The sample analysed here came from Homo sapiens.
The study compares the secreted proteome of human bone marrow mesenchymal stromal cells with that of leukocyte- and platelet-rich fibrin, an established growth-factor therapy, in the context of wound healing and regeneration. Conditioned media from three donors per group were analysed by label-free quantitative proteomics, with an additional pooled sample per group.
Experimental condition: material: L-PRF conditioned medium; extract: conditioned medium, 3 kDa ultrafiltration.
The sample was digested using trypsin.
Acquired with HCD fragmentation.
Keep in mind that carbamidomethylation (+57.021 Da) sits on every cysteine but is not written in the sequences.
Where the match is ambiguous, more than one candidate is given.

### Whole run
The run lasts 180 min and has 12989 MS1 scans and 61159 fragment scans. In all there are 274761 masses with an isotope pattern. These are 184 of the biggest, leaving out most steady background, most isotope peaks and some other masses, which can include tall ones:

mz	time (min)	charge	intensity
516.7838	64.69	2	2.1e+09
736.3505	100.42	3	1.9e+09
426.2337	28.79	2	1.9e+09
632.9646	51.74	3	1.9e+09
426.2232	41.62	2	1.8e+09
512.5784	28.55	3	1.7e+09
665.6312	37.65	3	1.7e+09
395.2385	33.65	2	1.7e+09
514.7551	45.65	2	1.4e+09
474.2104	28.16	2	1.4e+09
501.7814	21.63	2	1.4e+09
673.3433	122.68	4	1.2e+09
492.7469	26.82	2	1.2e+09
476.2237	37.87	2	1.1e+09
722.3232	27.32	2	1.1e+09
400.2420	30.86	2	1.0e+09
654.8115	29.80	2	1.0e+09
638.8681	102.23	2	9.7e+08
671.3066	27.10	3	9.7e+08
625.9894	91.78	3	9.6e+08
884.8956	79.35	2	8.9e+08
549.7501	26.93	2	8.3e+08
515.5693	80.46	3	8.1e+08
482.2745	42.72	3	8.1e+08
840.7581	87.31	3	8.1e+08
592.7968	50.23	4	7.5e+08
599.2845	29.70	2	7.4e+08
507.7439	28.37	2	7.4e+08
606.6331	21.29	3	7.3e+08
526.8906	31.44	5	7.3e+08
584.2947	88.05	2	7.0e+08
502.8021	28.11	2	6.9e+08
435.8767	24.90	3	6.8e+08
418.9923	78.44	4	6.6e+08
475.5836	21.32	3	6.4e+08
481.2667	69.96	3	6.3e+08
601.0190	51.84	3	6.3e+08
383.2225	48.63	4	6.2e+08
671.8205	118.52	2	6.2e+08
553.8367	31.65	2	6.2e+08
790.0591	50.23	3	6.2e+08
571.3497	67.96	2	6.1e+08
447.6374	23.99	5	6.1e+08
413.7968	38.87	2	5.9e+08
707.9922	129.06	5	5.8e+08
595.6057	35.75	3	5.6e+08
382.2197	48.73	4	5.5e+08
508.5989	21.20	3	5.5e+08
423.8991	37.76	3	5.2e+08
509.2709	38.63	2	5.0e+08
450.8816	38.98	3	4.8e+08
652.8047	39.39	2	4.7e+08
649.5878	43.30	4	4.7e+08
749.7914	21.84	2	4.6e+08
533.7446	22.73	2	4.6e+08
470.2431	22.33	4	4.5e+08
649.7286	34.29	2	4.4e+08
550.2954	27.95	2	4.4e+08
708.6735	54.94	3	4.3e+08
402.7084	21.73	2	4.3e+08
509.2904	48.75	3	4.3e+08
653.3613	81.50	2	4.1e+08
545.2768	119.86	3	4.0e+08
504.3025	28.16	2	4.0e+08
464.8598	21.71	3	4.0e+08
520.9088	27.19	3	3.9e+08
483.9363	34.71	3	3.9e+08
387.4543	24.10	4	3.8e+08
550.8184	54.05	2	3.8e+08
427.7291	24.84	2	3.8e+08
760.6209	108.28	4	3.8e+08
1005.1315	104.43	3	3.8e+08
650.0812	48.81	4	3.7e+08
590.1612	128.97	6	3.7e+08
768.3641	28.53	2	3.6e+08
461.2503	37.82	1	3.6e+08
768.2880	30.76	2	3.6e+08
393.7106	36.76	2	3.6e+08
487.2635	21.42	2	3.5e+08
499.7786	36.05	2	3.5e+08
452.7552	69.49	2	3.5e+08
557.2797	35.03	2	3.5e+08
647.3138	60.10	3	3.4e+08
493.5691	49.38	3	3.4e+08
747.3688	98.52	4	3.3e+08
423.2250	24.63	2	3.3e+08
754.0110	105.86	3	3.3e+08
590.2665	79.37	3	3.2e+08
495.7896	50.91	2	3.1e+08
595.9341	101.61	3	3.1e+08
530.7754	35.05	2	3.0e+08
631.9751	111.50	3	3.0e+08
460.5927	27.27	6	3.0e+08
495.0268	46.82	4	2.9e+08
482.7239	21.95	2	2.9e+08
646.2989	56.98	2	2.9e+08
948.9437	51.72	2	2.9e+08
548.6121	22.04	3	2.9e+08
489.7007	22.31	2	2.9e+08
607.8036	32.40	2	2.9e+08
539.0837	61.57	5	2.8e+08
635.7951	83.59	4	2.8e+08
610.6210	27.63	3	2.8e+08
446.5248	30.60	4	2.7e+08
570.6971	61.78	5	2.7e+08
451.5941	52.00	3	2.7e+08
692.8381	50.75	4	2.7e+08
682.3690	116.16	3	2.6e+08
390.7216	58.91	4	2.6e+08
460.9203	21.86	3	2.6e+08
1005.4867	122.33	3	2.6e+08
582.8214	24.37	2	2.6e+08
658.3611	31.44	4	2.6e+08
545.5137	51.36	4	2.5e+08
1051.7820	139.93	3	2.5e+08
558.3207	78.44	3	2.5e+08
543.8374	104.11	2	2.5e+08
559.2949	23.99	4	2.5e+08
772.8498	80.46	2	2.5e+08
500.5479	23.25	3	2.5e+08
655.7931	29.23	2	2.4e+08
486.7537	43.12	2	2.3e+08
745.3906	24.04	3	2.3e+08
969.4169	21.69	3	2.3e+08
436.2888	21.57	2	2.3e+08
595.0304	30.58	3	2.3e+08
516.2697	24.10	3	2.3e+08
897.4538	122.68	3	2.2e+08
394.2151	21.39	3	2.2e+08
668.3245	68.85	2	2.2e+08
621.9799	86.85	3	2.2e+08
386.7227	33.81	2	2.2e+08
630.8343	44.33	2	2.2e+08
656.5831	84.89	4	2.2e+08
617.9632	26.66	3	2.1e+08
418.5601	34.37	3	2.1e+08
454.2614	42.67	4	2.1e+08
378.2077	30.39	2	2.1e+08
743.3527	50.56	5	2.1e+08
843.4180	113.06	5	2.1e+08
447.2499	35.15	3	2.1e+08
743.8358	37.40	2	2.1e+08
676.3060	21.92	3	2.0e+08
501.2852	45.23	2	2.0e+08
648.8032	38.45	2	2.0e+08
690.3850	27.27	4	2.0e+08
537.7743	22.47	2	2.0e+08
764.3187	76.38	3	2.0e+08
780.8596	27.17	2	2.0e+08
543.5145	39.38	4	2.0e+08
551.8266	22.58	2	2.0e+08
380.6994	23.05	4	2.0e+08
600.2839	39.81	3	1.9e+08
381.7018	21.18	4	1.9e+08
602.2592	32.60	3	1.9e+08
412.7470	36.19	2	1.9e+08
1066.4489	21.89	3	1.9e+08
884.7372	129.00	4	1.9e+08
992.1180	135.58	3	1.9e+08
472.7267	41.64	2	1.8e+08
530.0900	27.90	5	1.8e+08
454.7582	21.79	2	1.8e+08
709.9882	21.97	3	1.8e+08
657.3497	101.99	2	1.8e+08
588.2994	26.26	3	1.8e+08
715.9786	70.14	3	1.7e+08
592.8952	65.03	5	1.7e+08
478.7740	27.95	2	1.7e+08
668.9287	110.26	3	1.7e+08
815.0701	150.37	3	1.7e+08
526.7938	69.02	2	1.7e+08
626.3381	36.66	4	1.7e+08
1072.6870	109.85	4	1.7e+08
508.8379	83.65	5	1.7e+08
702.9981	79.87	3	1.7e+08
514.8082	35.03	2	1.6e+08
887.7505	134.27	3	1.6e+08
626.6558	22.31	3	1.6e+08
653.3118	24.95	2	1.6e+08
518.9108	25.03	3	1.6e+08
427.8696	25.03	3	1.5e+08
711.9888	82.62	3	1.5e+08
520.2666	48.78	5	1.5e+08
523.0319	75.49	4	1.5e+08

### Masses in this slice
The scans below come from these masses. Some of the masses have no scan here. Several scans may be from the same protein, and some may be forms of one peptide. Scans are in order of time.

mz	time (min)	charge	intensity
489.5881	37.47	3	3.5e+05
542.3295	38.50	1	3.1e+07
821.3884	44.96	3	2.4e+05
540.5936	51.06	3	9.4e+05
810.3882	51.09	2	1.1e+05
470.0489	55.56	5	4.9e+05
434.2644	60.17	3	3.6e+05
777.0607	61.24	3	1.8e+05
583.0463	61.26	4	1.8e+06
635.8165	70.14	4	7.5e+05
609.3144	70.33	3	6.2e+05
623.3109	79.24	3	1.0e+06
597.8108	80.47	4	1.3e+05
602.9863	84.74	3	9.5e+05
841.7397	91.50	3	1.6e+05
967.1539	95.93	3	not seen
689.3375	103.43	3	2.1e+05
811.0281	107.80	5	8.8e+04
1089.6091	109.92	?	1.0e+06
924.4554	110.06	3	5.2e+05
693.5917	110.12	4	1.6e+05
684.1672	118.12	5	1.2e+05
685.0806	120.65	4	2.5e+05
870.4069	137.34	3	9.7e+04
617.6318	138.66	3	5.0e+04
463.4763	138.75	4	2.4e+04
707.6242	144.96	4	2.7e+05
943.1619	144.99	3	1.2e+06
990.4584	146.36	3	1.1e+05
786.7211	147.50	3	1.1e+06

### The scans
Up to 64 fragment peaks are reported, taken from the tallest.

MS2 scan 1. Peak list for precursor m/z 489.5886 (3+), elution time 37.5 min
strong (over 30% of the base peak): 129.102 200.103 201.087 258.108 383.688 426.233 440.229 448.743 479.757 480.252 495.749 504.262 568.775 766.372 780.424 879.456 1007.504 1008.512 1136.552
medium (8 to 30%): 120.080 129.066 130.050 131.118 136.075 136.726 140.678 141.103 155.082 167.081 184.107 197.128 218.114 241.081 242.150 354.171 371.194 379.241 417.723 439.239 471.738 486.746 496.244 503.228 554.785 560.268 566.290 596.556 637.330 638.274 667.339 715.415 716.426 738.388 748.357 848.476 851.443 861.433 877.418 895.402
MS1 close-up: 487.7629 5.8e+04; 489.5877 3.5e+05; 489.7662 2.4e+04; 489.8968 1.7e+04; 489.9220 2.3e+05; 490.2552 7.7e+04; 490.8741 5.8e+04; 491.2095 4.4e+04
Assigned peaks:
y2-H2O: 200.103
y2-NH3: 201.087
y2: 218.114
int. IQ: 242.150
int. QE: 258.108
b3: 379.241
b6++: 383.688
b7++: 440.229
b8-NH3++: 495.749
b8++: 504.262
b9-NH3++: 560.268
b9++: 568.775
b5: 637.330
b6-H2O: 748.357
b6: 766.372
b7-H2O: 861.433
b7: 879.456
b8: 1007.504
b8 13C: 1008.512
b9: 1136.552
Candidates, best first:
  KLHEEEIQELQA (very strong)

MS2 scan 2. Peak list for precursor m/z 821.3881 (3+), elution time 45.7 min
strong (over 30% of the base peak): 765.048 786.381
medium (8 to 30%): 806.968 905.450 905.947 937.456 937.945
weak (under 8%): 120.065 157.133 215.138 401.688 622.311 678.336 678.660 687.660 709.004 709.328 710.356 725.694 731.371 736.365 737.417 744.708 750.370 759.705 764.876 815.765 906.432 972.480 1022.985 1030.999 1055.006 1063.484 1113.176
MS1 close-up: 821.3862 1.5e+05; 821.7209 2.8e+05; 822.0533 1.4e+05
Assigned peaks: nothing assigned
Candidates, best first: no reliable match

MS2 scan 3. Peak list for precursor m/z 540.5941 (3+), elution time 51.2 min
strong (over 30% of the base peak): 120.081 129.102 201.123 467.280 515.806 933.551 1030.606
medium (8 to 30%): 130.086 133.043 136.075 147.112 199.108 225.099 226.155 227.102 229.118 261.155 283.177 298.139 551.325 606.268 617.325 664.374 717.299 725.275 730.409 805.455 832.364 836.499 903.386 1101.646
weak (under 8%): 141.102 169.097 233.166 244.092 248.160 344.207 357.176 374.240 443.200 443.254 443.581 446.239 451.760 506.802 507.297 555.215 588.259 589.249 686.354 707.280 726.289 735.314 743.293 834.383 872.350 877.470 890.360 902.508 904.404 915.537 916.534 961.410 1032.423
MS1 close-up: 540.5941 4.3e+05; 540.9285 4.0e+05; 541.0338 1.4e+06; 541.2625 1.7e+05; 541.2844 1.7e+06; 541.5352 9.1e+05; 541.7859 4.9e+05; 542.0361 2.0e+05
Assigned peaks:
Imm-F: 120.081
y1-H2O: 129.102
y1-NH3: 130.086
y1: 147.112
b2: 225.099
y2: 261.155
y3: 374.240
b5: 555.215
y5: 617.325
y6: 730.409
b7: 743.293
b8-H2O: 872.350
y7: 877.470
b8: 890.360
Candidates, best first:
  SHSQDTSFLNELNK (very strong)

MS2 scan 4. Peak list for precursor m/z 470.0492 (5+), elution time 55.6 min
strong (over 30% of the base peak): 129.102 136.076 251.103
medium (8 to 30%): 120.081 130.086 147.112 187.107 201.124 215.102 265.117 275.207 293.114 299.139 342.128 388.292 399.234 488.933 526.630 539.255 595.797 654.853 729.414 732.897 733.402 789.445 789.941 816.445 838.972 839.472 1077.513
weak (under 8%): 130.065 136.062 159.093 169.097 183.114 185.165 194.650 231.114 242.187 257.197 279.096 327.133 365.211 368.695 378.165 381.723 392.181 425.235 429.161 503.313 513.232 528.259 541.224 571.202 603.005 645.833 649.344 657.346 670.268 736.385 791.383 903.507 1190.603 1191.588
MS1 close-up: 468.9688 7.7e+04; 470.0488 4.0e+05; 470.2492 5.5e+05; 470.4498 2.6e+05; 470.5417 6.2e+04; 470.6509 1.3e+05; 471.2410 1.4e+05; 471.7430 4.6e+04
Assigned peaks:
y1-H2O: 129.102
y1-NH3: 130.086
Imm-Y: 136.076
y1: 147.112
a2: 187.107
y3++: 194.650
b2: 215.102
int. IK: 242.187
int. DY-CO: 251.103
y2-H2O: 257.197
int. YE-CO: 265.117
y2: 275.207
int. DY: 279.096
int. YE: 293.114
int. YY-CO: 299.139
int. YY: 327.133
int. PED: 342.128
y6++: 365.211
b3: 378.165
y3: 388.292
int. YEV: 392.181
int. SPED: 429.161
y13+++: 488.933
y4: 503.313
a4: 513.232
y14+++: 526.630
b4: 541.224
int. DYYE: 571.202
y11++: 654.853
b5: 670.268
y6: 729.414
y13++: 732.897
y13++ 13C: 733.402
y14++: 789.445
y14++ 13C: 789.941
y7: 816.445
y15++: 838.972
y15++ 13C: 839.472
y16++: 903.507
Candidates, best first:
  VDYYEVLGVQRHASPEDIKK (very strong)

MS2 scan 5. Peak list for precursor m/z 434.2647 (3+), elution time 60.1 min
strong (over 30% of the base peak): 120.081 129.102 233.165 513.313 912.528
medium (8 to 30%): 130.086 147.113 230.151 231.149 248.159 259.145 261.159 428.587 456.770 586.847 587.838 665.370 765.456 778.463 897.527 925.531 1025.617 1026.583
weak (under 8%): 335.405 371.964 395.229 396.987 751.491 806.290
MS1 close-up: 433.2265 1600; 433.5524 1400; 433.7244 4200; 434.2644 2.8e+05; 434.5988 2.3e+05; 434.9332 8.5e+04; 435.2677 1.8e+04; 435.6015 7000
Assigned peaks:
Imm-F: 120.081
y1-H2O: 129.102
y1-NH3: 130.086
y1: 147.113
y2-H2O: 230.151
int. FI-CO: 233.165
y2: 248.159
b2-NH3: 259.145
int. FI: 261.159
y3: 395.229
precursor-NH3+++: 428.587
y7++: 456.770
y8++: 513.313
y9++: 586.847
y6: 765.456
y7: 912.528
y8: 1025.617
Candidates, best first:
  KFIFTRIFTK (very strong)

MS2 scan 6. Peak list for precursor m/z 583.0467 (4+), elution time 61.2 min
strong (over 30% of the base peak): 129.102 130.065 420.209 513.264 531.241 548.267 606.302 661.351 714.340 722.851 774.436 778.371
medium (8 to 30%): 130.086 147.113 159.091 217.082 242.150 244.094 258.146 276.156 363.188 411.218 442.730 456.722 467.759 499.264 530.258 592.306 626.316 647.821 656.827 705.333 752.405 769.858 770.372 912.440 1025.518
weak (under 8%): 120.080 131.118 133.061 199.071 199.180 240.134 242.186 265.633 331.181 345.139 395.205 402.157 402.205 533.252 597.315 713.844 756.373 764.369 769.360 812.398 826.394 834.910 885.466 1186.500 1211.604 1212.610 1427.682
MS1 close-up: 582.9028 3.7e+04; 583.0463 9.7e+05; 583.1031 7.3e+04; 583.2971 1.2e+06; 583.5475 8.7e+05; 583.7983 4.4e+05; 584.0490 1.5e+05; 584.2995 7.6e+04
Assigned peaks:
y1-H2O: 129.102
y1-NH3: 130.086
y1: 147.113
Imm-W: 159.091
int. TD-H2O: 199.071
int. TD: 217.082
int. LQ: 242.150
b2: 242.186
int. DQ: 244.094
y2-H2O: 258.146
y5-H2O++: 265.633
y2: 276.156
y6++: 331.181
int. TDQ: 345.139
y3: 363.188
y4: 420.209
b8++: 456.722
b9++: 513.264
y5-H2O: 530.258
y5-NH3: 531.241
y5: 548.267
b10++: 606.302
b11-H2O++: 647.821
b11++: 656.827
y6: 661.351
b12-H2O++: 705.333
b12++: 714.340
b7: 752.405
b13-H2O++: 769.360
b13-NH3++: 769.858
y7: 774.436
b13++: 778.371
b14-NH3++: 826.394
b14++: 834.910
y8-NH3: 885.466
b8: 912.440
b9: 1025.518
b10: 1211.604
b10 13C: 1212.610
b12: 1427.682
Candidates, best first:
  KLQSGTHCLWTDQLLQGSEK (very strong)

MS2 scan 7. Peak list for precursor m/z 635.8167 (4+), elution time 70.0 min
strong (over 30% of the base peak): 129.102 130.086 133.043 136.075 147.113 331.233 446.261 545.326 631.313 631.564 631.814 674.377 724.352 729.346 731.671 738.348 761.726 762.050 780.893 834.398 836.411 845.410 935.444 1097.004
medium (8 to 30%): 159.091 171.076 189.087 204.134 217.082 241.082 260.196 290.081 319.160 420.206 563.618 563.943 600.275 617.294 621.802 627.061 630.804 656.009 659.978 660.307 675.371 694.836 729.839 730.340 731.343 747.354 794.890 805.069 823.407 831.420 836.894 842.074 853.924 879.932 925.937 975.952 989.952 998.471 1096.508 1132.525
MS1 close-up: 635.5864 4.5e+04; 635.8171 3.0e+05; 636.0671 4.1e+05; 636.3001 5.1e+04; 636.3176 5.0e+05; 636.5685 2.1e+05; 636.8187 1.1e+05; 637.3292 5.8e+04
Assigned peaks:
y1-H2O: 129.102
y1-NH3: 130.086
Imm-C(cam): 133.043
Imm-Y: 136.075
y1: 147.113
int. ST-H2O: 171.076
int. ST: 189.087
int. ES: 217.082
b2-NH3: 241.082
y2: 260.196
int. CE: 290.081
y3: 331.233
y4: 446.261
y5: 545.326
b10-NH3++: 630.804
precursor-H2O++++: 631.313
precursor-NH3++++: 631.564
precursor-NH3++++ 13C: 631.814
y16+++: 656.009
y6: 674.377
b11-NH3++: 694.836
b12-NH3++: 738.348
y19+++: 761.726
b13-NH3++: 794.890
y7: 834.398
b14-NH3++: 845.410
b14++: 853.924
y8: 935.444
b16-NH3++: 989.952
b16++: 998.471
b18-H2O++: 1096.508
b18-NH3++: 1097.004
b19-NH3++: 1132.525
Candidates, best first:
  QESTEYRRQVQSLTCEVDALK (very strong)

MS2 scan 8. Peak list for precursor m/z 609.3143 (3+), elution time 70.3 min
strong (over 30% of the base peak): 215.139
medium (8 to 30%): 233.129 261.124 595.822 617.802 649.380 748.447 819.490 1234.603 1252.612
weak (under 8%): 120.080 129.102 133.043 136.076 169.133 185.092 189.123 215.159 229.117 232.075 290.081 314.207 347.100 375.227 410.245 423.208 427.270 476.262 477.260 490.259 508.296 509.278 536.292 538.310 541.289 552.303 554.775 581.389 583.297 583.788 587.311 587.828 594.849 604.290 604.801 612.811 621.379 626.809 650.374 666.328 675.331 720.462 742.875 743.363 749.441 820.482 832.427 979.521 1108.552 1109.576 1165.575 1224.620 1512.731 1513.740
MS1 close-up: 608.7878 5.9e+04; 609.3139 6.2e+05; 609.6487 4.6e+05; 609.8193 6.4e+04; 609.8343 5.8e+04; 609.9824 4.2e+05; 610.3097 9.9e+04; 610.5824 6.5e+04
Assigned peaks:
Imm-C(cam): 133.043
Imm-Y: 136.076
int. SP: 185.092
y2: 215.139
int. AC: 232.075
int. PY-CO: 233.129
int. PY: 261.124
int. CE: 290.081
y3: 314.207
int. CEG: 347.100
b7++: 410.245
b3: 423.208
b8++: 490.259
a4: 508.296
b4: 536.292
b9++: 554.775
b10++: 583.297
b11-H2O++: 617.802
a5: 621.379
b11++: 626.809
b5: 649.380
b12-H2O++: 666.328
b12++: 675.331
b6: 748.447
b7: 819.490
b8: 979.521
b9: 1108.552
b10: 1165.575
a11: 1224.620
b11-H2O: 1234.603
b11: 1252.612
b13: 1512.731
b13 13C: 1513.740
Candidates, best first:
  ERHIIVACEGSPYVPV (very strong)

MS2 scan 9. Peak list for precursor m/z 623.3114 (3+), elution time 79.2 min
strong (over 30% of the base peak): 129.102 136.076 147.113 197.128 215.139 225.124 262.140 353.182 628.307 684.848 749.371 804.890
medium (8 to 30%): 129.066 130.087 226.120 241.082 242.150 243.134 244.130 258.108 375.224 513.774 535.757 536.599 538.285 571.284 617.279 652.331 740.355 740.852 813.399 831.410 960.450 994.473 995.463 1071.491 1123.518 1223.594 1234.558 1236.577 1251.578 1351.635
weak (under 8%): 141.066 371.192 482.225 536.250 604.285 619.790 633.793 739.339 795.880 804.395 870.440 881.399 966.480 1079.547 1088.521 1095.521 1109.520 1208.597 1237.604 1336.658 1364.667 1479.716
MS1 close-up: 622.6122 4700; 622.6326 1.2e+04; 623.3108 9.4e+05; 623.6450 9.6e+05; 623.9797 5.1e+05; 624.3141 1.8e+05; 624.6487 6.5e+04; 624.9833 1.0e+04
Assigned peaks:
y1-H2O: 129.102
y1-NH3: 130.087
Imm-Y: 136.076
y1: 147.113
a2: 215.139
b2-H2O: 225.124
int. LQ: 242.150
b2: 243.134
y2-H2O: 244.130
int. QE: 258.108
y2: 262.140
b3-H2O: 353.182
b3: 371.192
y3: 375.224
b4-H2O: 482.225
y8++: 513.774
y4: 538.285
y9++: 571.284
y10-NH3++: 619.790
y10++: 628.307
y5: 652.331
y11++: 684.848
y12-NH3++: 740.852
y12++: 749.371
y13-H2O++: 804.395
y13-NH3++: 804.890
y13++: 813.399
y7: 870.440
y10-H2O: 1237.604
y12-H2O: 1479.716
Candidates, best first:
  ELQELNDRFANYIDK (very strong)

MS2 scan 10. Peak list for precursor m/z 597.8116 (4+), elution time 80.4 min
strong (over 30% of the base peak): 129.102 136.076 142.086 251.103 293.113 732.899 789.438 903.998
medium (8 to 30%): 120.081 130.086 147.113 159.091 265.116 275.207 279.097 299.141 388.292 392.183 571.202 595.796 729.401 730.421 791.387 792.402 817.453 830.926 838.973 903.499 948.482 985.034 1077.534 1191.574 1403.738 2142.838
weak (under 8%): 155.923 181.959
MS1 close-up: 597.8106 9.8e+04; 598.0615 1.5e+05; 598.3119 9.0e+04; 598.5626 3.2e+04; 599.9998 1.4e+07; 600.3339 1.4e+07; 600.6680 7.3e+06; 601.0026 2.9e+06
Against scan 4, the neutral mass is about 42.01 Da heavier. The peaks in common include that scan's y1, y2, y3, y13++, y14++, y15++ and y16++.
Assigned peaks:
y1-H2O: 129.102
y1-NH3: 130.086
Imm-Y: 136.076
b1: 142.086
y1: 147.113
int. DY-CO: 251.103
int. YE-CO: 265.116
y2: 275.207
int. DY: 279.097
int. YE: 293.113
y3: 388.292
a3: 392.183
int. DYYE: 571.202
y13++: 732.899
y14++: 789.438
y15++: 838.973
y16++: 903.499
y16++ 13C: 903.998
y17++: 985.034
Candidates, best first:
  [+42.0106]-VDYYEVLGVQRHASPEDIKK (very strong)

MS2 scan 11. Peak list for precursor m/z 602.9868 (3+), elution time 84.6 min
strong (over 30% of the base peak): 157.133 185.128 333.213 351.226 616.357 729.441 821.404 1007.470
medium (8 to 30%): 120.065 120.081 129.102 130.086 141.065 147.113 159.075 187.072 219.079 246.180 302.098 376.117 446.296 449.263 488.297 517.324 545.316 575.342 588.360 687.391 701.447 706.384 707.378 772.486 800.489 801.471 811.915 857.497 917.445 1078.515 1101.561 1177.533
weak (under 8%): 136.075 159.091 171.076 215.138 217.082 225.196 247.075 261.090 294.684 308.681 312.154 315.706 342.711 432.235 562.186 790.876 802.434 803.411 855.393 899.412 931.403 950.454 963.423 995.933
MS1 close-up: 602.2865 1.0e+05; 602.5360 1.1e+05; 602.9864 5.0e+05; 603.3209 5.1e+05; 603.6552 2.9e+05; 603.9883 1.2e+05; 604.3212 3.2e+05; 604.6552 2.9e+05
Assigned peaks:
Imm-F: 120.081
y1-H2O: 129.102
y1-NH3: 130.086
y1: 147.113
a2: 157.133
int. GE-CO: 159.075
b2: 185.128
int. GE: 187.072
y4-NH3++: 215.138
int. DM-CO: 219.079
y2: 246.180
int. DM: 247.075
int. ME: 261.090
int. GED: 302.098
b5++: 308.681
y3: 333.213
int. EDM: 376.117
int. FRQ: 432.235
y4: 446.296
b4: 488.297
int. LFRQ: 545.316
y5: 575.342
a5: 588.360
b5: 616.357
a6: 701.447
y6: 706.384
b6: 729.441
a7: 772.486
b7: 800.489
y14++: 811.915
y7: 821.404
b8: 857.497
y8: 950.454
y9: 1007.470
y10: 1078.515
b10: 1101.561
Candidates, best first:
  ALFRQLAGEDMEISVK (very strong)

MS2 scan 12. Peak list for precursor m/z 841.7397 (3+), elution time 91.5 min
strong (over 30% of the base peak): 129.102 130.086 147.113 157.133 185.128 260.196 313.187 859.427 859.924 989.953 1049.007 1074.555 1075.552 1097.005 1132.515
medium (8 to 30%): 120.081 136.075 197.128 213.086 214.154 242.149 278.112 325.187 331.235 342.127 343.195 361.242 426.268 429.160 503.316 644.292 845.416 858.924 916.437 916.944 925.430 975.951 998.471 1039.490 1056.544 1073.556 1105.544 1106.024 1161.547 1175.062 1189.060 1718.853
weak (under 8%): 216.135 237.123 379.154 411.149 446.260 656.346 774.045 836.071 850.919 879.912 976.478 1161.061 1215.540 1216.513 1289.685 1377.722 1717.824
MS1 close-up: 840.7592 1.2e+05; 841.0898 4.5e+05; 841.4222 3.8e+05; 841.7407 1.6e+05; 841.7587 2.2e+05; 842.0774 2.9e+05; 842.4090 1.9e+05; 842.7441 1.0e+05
Relative to scan 7, the neutral mass is about 17.04 Da lighter. Recurring here: scan 7's y1, y2, y3 and y4. Moved by the same mass, divided by the ion's charge: that scan's b14++ to 845.416, b16++ to 989.953.
Assigned peaks:
y1-H2O: 129.102
y1-NH3: 130.086
Imm-Y: 136.075
y1: 147.113
a2: 213.086
y2: 260.196
y3: 331.235
b4-H2O: 411.149
b4: 429.160
y4: 446.260
precursor-NH3+++: 836.071
b14++: 845.416
b15-H2O++: 916.437
b15-H2O++ 13C: 916.944
b15++: 925.430
b16++: 989.953
b17++: 1039.490
b18++: 1097.005
b19++: 1132.515
b9: 1161.547
b20++: 1189.060
Candidates, best first:
  [-17.0265]-QESTEYRRQVQSLTCEVDALK (strong)

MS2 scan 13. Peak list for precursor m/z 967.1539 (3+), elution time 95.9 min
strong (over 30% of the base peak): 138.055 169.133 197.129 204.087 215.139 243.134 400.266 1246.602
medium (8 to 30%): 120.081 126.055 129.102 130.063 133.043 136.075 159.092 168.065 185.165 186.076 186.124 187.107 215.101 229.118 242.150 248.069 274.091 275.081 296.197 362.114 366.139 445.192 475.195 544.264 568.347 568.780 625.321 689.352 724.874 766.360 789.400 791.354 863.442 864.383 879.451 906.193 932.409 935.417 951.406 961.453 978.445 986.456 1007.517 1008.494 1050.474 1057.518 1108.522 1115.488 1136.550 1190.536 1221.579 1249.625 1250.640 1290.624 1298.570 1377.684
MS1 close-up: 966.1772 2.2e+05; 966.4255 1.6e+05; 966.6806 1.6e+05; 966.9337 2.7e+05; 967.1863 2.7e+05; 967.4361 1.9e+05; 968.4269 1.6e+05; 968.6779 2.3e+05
Compared with scan 1, the neutral mass is about 1432.70 Da heavier. The peaks in common include scan 1's b6, b7, b8, b9 and b9++.
Assigned peaks:
y2-H2O: 215.101
b9++: 568.780
b10++: 625.321
b11++: 689.352
b12++: 724.874
b6: 766.360
b7: 879.451
precursor-NH3+++: 961.453
b8: 1007.517
b9: 1136.550
b10: 1249.625
b11: 1377.684
Candidates, best first:
  KLHEEEIQELQAQIQEQHVQIDVD (strong)

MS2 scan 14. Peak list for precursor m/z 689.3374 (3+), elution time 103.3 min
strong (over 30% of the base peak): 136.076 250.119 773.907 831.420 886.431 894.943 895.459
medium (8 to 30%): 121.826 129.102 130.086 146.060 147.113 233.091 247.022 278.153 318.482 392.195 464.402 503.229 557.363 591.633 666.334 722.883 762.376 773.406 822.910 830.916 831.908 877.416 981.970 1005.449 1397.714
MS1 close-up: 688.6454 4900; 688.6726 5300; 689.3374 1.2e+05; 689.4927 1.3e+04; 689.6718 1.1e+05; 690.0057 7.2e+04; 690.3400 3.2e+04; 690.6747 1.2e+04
Assigned peaks:
y1-H2O: 129.102
y1-NH3: 130.086
Imm-Y: 136.076
y1: 147.113
a2: 250.119
y2: 278.153
y3: 392.195
y8++: 503.229
y11++: 666.334
y12++: 722.883
y6: 762.376
y13++: 773.406
y13++ 13C: 773.907
y14++: 830.916
y14++ 13C: 831.420
y7: 877.416
b15-NH3++: 886.431
b15++: 894.943
y8: 1005.449
Candidates, best first:
  NYQDTIGRLQDEIQNMK (very strong)

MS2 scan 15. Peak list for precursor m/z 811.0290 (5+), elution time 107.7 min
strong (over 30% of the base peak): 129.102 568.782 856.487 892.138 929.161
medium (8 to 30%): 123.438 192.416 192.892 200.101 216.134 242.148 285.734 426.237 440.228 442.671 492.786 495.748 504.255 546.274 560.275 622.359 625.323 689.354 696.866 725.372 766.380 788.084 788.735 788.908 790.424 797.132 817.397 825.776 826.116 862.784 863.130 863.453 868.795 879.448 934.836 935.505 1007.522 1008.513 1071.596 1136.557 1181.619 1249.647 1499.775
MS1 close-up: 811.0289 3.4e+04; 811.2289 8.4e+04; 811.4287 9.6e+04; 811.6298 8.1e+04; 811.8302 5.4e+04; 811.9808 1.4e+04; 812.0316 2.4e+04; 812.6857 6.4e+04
Compared with scan 13, the neutral mass is about 1151.67 Da heavier. The peaks in common include scan 13's b7, b8, b9, b9++, b10, b10++ and b11++.
Assigned peaks:
int. QA: 200.101
int. SK: 216.134
int. IQ: 242.148
b7++: 440.228
y9++: 492.786
b8-NH3++: 495.748
b8++: 504.255
b9-NH3++: 560.275
b9++: 568.782
b10++: 625.323
b11++: 689.354
b6: 766.380
y21+++: 788.084
b13++: 788.908
y22+++: 825.776
y22+++ 13C: 826.116
y8: 856.487
b7: 879.448
y24+++: 892.138
y25+++: 934.836
b8: 1007.522
y10: 1071.596
b9: 1136.557
y21++: 1181.619
b10: 1249.647
Candidates, best first:
  KLHEEEIQELQAQIQEQHVQIDVDVSKPDLTAALR (strong)

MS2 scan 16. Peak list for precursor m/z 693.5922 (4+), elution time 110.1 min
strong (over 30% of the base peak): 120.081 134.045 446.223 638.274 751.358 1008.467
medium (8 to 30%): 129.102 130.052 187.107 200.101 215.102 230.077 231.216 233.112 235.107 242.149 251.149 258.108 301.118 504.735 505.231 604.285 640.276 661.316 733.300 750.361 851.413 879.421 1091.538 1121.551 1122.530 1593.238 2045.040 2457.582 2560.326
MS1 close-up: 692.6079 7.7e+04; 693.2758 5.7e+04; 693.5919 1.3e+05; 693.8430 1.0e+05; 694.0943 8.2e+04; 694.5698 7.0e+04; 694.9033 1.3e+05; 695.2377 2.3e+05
Against scan 13, the neutral mass is about 128.10 Da lighter. Shifted by that mass, divided by the ion's charge: that scan's b6 to 638.274 (b5 here), b7 to 751.358 (b6 here), b8 to 879.421 (b7 here), b9 to 1008.467 (b8 here), b9++ to 504.735 (b8++ here).
Assigned peaks:
y1: 134.045
int. QA: 200.101
y2-H2O: 215.102
y2: 233.112
int. IQ: 242.149
b2: 251.149
int. QE: 258.108
b8++: 504.735
b5: 638.274
b6: 751.358
b7: 879.421
b8: 1008.467
b9: 1121.551
Candidates, best first:
  LHEEEIQELQAQIQEQHVQIDVD (strong)

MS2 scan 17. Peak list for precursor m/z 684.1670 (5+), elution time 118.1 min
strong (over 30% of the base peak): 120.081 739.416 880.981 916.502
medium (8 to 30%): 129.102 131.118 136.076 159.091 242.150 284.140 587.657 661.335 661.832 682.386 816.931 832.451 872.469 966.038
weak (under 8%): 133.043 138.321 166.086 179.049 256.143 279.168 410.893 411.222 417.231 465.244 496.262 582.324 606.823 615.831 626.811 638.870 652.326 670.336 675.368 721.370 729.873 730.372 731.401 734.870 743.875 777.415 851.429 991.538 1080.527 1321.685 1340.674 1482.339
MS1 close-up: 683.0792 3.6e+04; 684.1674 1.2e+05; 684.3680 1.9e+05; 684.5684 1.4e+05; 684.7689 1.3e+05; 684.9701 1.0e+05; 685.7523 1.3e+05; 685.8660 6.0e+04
Assigned peaks:
Imm-F: 120.081
y1-H2O: 129.102
Imm-C(cam): 133.043
Imm-W: 159.091
b2: 242.150
int. PW-CO: 256.143
int. PW: 284.140
y15+++: 587.657
b11++: 626.811
y11++: 638.870
b12-H2O++: 661.335
b12-NH3++: 661.832
b12++: 670.336
y12++: 682.386
b13-H2O++: 734.870
y13++: 739.416
b13++: 743.875
b7: 777.415
y14++: 832.451
y15-NH3++: 872.469
y15++: 880.981
y16++: 916.502
y17++: 966.038
b9: 991.538
Candidates, best first:
  LQDGLLHITTCSFVAPWNSLSLAQRRGFTK (strong)

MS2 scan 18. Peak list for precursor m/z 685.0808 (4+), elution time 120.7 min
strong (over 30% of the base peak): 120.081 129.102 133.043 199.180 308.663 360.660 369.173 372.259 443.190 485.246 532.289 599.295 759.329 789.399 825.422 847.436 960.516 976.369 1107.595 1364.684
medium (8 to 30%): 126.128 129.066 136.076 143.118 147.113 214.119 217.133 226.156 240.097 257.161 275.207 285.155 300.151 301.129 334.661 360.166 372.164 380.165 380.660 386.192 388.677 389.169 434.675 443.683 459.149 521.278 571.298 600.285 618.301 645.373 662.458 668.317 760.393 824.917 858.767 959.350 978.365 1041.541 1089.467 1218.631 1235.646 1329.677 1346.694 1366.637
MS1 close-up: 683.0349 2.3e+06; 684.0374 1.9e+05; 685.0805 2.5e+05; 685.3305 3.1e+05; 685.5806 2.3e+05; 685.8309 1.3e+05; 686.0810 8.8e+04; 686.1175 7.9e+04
Assigned peaks:
Imm-F: 120.081
int. AG: 129.066
y1-H2O: 129.102
Imm-C(cam): 133.043
Imm-Y: 136.076
y1: 147.113
int. GGV: 214.119
int. PK: 226.156
y2: 275.207
int. AGGV: 285.155
b5++: 300.151
b2: 301.129
b3: 372.164
y3: 372.259
b6++: 380.165
b4: 485.246
y4: 532.289
a5: 571.298
b5: 599.295
y5: 645.373
b6: 759.329
y6: 760.393
y14++: 789.399
y15++: 824.917
y15++ 13C: 825.422
y7: 847.436
b8-NH3: 959.350
y8: 960.516
b8: 976.369
b9: 1089.467
y9: 1107.595
y10-NH3: 1218.631
y10: 1235.646
y11-H2O: 1346.694
y11: 1364.684
Candidates, best first:
  HYALNCCGLAGGVEQFISDICPKK (very strong)

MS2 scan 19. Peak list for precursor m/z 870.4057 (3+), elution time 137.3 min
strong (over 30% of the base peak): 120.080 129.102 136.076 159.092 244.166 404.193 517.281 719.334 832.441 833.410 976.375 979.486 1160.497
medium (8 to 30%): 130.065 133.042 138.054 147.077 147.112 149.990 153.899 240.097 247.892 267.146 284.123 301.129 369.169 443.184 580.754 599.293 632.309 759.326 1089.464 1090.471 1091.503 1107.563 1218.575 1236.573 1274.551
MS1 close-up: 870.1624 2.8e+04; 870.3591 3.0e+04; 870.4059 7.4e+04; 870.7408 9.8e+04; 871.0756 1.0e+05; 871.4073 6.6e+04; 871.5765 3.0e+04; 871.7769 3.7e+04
Against scan 18, this peptide measures about 128.10 Da lighter. The peaks in common include scan 18's b2, b5, b6, b8, b9 and y1. Moved by the same mass: scan 18's y3 to 244.166 (y2 here), y4 to 404.193 (y3 here), y5 to 517.281 (y4 here), y6 to 632.309 (y5 here), y7 to 719.334 (y6 here).
Assigned peaks:
Imm-F: 120.080
y1-H2O: 129.102
Imm-C(cam): 133.042
Imm-Y: 136.076
y1: 147.112
y2: 244.166
b2: 301.129
y3: 404.193
y4: 517.281
b10++: 580.754
b5: 599.293
y5: 632.309
y6: 719.334
b6: 759.326
b8: 976.375
y8: 979.486
b9: 1089.464
b9 13C: 1090.471
y9: 1107.563
b10: 1160.497
y10-H2O: 1218.575
y10: 1236.573
b12: 1274.551
Candidates, best first:
  HYALNCCGLAGGVEQFISDICPK (very strong)

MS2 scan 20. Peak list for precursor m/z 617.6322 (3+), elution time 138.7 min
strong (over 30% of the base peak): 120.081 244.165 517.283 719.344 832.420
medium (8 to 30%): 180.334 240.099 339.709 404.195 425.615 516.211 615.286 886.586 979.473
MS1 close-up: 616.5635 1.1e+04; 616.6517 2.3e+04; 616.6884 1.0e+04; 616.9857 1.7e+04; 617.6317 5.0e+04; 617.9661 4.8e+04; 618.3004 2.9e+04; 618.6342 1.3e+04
Against scan 19, the neutral mass is about 758.32 Da lighter. Recurring here: that scan's y2, y3, y4, y6 and y8.
Assigned peaks:
Imm-F: 120.081
y2: 244.165
y3: 404.195
y4: 517.283
b7: 615.286
y6: 719.344
y7: 832.420
y8: 979.473
Candidates, best first:
  CGLAGGVEQFISDICPK (strong)

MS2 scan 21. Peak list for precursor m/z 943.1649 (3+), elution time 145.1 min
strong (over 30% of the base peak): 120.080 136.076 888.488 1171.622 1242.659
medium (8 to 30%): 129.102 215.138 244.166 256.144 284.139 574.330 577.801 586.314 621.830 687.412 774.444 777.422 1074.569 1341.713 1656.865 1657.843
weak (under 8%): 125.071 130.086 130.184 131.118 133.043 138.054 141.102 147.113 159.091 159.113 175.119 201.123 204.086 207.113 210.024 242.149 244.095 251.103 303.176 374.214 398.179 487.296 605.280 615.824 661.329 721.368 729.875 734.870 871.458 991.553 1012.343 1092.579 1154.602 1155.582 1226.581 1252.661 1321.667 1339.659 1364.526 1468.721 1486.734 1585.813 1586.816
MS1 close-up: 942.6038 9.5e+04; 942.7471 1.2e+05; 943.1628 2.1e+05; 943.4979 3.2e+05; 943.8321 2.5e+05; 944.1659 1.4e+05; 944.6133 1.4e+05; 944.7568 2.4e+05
Relative to scan 17, this peptide measures about 589.33 Da lighter. The peaks in common include that scan's b2, b7 and b9. Shifted by that mass, divided by the ion's charge: scan 17's y15++ to 586.314 (y10++ here), y16++ to 621.830 (y11++ here).
Assigned peaks:
Imm-F: 120.080
Imm-C(cam): 133.043
Imm-W: 159.091
y1: 175.119
int. SL: 201.123
int. IT: 215.138
b2: 242.149
int. PW-CO: 256.144
int. PW: 284.139
y2: 303.176
y3: 374.214
int. PWN: 398.179
y4: 487.296
y5: 574.330
y10-NH3++: 577.801
y10++: 586.314
y11++: 621.830
b12-H2O++: 661.329
y6: 687.412
b13-H2O++: 734.870
y7: 774.444
b7: 777.422
y8-NH3: 871.458
y8: 888.488
b9: 991.553
y9: 1074.569
y10-NH3: 1154.602
y10: 1171.622
y11: 1242.659
b12-H2O: 1321.667
b12: 1339.659
y12: 1341.713
b13-H2O: 1468.721
b13: 1486.734
b14: 1585.813
b14 13C: 1586.816
Candidates, best first:
  LQDGLLHITTCSFVAPWNSLSLAQR (strong)

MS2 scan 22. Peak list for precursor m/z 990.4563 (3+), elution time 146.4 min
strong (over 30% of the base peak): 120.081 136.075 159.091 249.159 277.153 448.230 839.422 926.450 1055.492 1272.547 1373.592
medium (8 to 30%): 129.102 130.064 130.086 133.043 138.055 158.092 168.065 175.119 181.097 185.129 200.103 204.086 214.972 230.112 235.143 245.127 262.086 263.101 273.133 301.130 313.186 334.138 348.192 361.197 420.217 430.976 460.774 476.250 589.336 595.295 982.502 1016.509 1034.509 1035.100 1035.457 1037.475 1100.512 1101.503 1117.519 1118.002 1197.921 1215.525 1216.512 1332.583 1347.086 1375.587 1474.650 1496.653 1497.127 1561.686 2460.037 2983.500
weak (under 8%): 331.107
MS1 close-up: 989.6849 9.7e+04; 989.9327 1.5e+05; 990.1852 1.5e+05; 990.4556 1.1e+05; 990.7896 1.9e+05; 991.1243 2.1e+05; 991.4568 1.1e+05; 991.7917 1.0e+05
Assigned peaks:
Imm-F: 120.081
Imm-C(cam): 133.043
Imm-Y: 136.075
y1-NH3: 158.092
Imm-W: 159.091
y1: 175.119
int. LA: 185.129
int. AQ: 200.103
int. PF: 245.127
a2: 249.159
int. TC: 262.086
b2: 277.153
int. LAQ: 313.186
b3: 348.192
y2: 361.197
y6++: 420.217
y3: 448.230
b4: 476.250
b5: 589.336
y4: 595.295
y6: 839.422
y7: 926.450
b10-H2O: 1016.509
b10: 1034.509
y8-H2O: 1037.475
y8: 1055.492
y9: 1215.525
y10: 1272.547
y24++: 1347.086
y11: 1373.592
y12: 1474.650
y13: 1561.686
Candidates, best first:
  YLAQIGDSVSLTCSTTGCESPFFSWR (very strong)

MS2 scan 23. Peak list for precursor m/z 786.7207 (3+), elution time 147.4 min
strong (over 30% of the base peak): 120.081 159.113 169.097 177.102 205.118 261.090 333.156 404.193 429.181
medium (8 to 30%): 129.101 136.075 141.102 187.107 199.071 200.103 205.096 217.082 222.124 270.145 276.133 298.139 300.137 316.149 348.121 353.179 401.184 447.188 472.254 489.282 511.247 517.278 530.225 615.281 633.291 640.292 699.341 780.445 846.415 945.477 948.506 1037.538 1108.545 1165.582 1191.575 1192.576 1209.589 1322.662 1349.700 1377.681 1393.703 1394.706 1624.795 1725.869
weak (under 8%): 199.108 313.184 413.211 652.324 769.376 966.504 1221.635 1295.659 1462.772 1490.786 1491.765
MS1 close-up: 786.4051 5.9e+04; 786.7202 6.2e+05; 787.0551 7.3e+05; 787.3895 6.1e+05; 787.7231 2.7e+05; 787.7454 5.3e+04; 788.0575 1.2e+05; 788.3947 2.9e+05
Assigned peaks:
Imm-F: 120.081
Imm-Y: 136.075
int. PA-CO: 141.102
int. PA: 169.097
a2: 177.102
y2-H2O: 187.107
int. ES-H2O: 199.071
int. TP: 199.108
int. QA: 200.103
b2: 205.096
y2: 205.118
int. ES: 217.082
int. ME: 261.090
int. TPA: 270.145
int. FQ: 276.133
int. PAM: 300.137
y3-H2O: 316.149
b3: 333.156
int. MES: 348.121
int. TPAM: 401.184
b4: 404.193
int. PAME: 429.181
y4-H2O: 447.188
a5: 489.282
b5: 517.278
y6-H2O: 615.281
y6: 633.291
y12-H2O: 1394.706
b16: 1725.869
Candidates, best first:
  GFQALGDAADIRFVYTPAMESV (strong)

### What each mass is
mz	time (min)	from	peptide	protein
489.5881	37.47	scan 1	KLHEEEIQELQA	VIM
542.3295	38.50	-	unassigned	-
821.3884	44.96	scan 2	unassigned	-
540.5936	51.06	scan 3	SHSQDTSFLNELNK	C8A
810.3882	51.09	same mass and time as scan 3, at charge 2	SHSQDTSFLNELNK	C8A
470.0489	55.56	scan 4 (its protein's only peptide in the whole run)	VDYYEVLGVQRHASPEDIKK	DNAJB6 (rests on one peptide)
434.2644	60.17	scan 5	KFIFTRIFTK	C8A
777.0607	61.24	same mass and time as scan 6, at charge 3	KLQSGTHCLWTDQLLQGSEK	TIMP1
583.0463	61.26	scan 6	KLQSGTHCLWTDQLLQGSEK	TIMP1
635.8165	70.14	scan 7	QESTEYRRQVQSLTCEVDALK	VIM
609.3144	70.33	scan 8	ERHIIVACEGSPYVPV	RNASE1
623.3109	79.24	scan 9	ELQELNDRFANYIDK	VIM
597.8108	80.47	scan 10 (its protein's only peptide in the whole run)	[+42.0106]-VDYYEVLGVQRHASPEDIKK	DNAJB6 (rests on one peptide)
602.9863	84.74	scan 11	ALFRQLAGEDMEISVK	CAPN1
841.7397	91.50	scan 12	[-17.0265]-QESTEYRRQVQSLTCEVDALK	VIM
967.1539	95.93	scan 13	KLHEEEIQELQAQIQEQHVQIDVD	VIM
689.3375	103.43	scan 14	NYQDTIGRLQDEIQNMK	VIM
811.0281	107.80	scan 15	KLHEEEIQELQAQIQEQHVQIDVDVSKPDLTAALR	VIM
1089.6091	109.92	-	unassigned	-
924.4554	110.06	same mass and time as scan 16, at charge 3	LHEEEIQELQAQIQEQHVQIDVD	VIM
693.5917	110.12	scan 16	LHEEEIQELQAQIQEQHVQIDVD	VIM
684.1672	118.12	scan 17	LQDGLLHITTCSFVAPWNSLSLAQRRGFTK	TIMP1
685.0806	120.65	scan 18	HYALNCCGLAGGVEQFISDICPKK	CD9
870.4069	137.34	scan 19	HYALNCCGLAGGVEQFISDICPK	CD9
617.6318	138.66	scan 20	CGLAGGVEQFISDICPK	CD9
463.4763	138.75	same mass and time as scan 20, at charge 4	CGLAGGVEQFISDICPK	CD9
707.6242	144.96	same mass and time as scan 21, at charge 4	LQDGLLHITTCSFVAPWNSLSLAQR	TIMP1
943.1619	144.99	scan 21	LQDGLLHITTCSFVAPWNSLSLAQR	TIMP1
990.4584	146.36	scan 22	YLAQIGDSVSLTCSTTGCESPFFSWR	VCAM1
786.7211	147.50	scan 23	GFQALGDAADIRFVYTPAMESV	TIMP1

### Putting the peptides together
- Scans 1, 7, 9, 12, 13, 14, 15 and 16: 7 peptides of Vimentin (VIM, P08670). These scans cover residues 106-120, 236-270, 314-334 and 357-373 of its 466 residues.
- Scans 3 and 5: 2 peptides of Complement component C8 alpha chain (C8A, P07357). These scans cover residues 268-281 and 286-295 of its 584 residues.
- Scans 6, 17, 21 and 23: 4 peptides of Metalloproteinase inhibitor 1 (TIMP1, P01033). These scans cover residues 71-92, 112-141 and 161-180 of its 207 residues.
- Scans 18, 19 and 20: 3 peptides of CD9 antigen (CD9, P21926). These scans cover residues 147-170 of its 228 residues.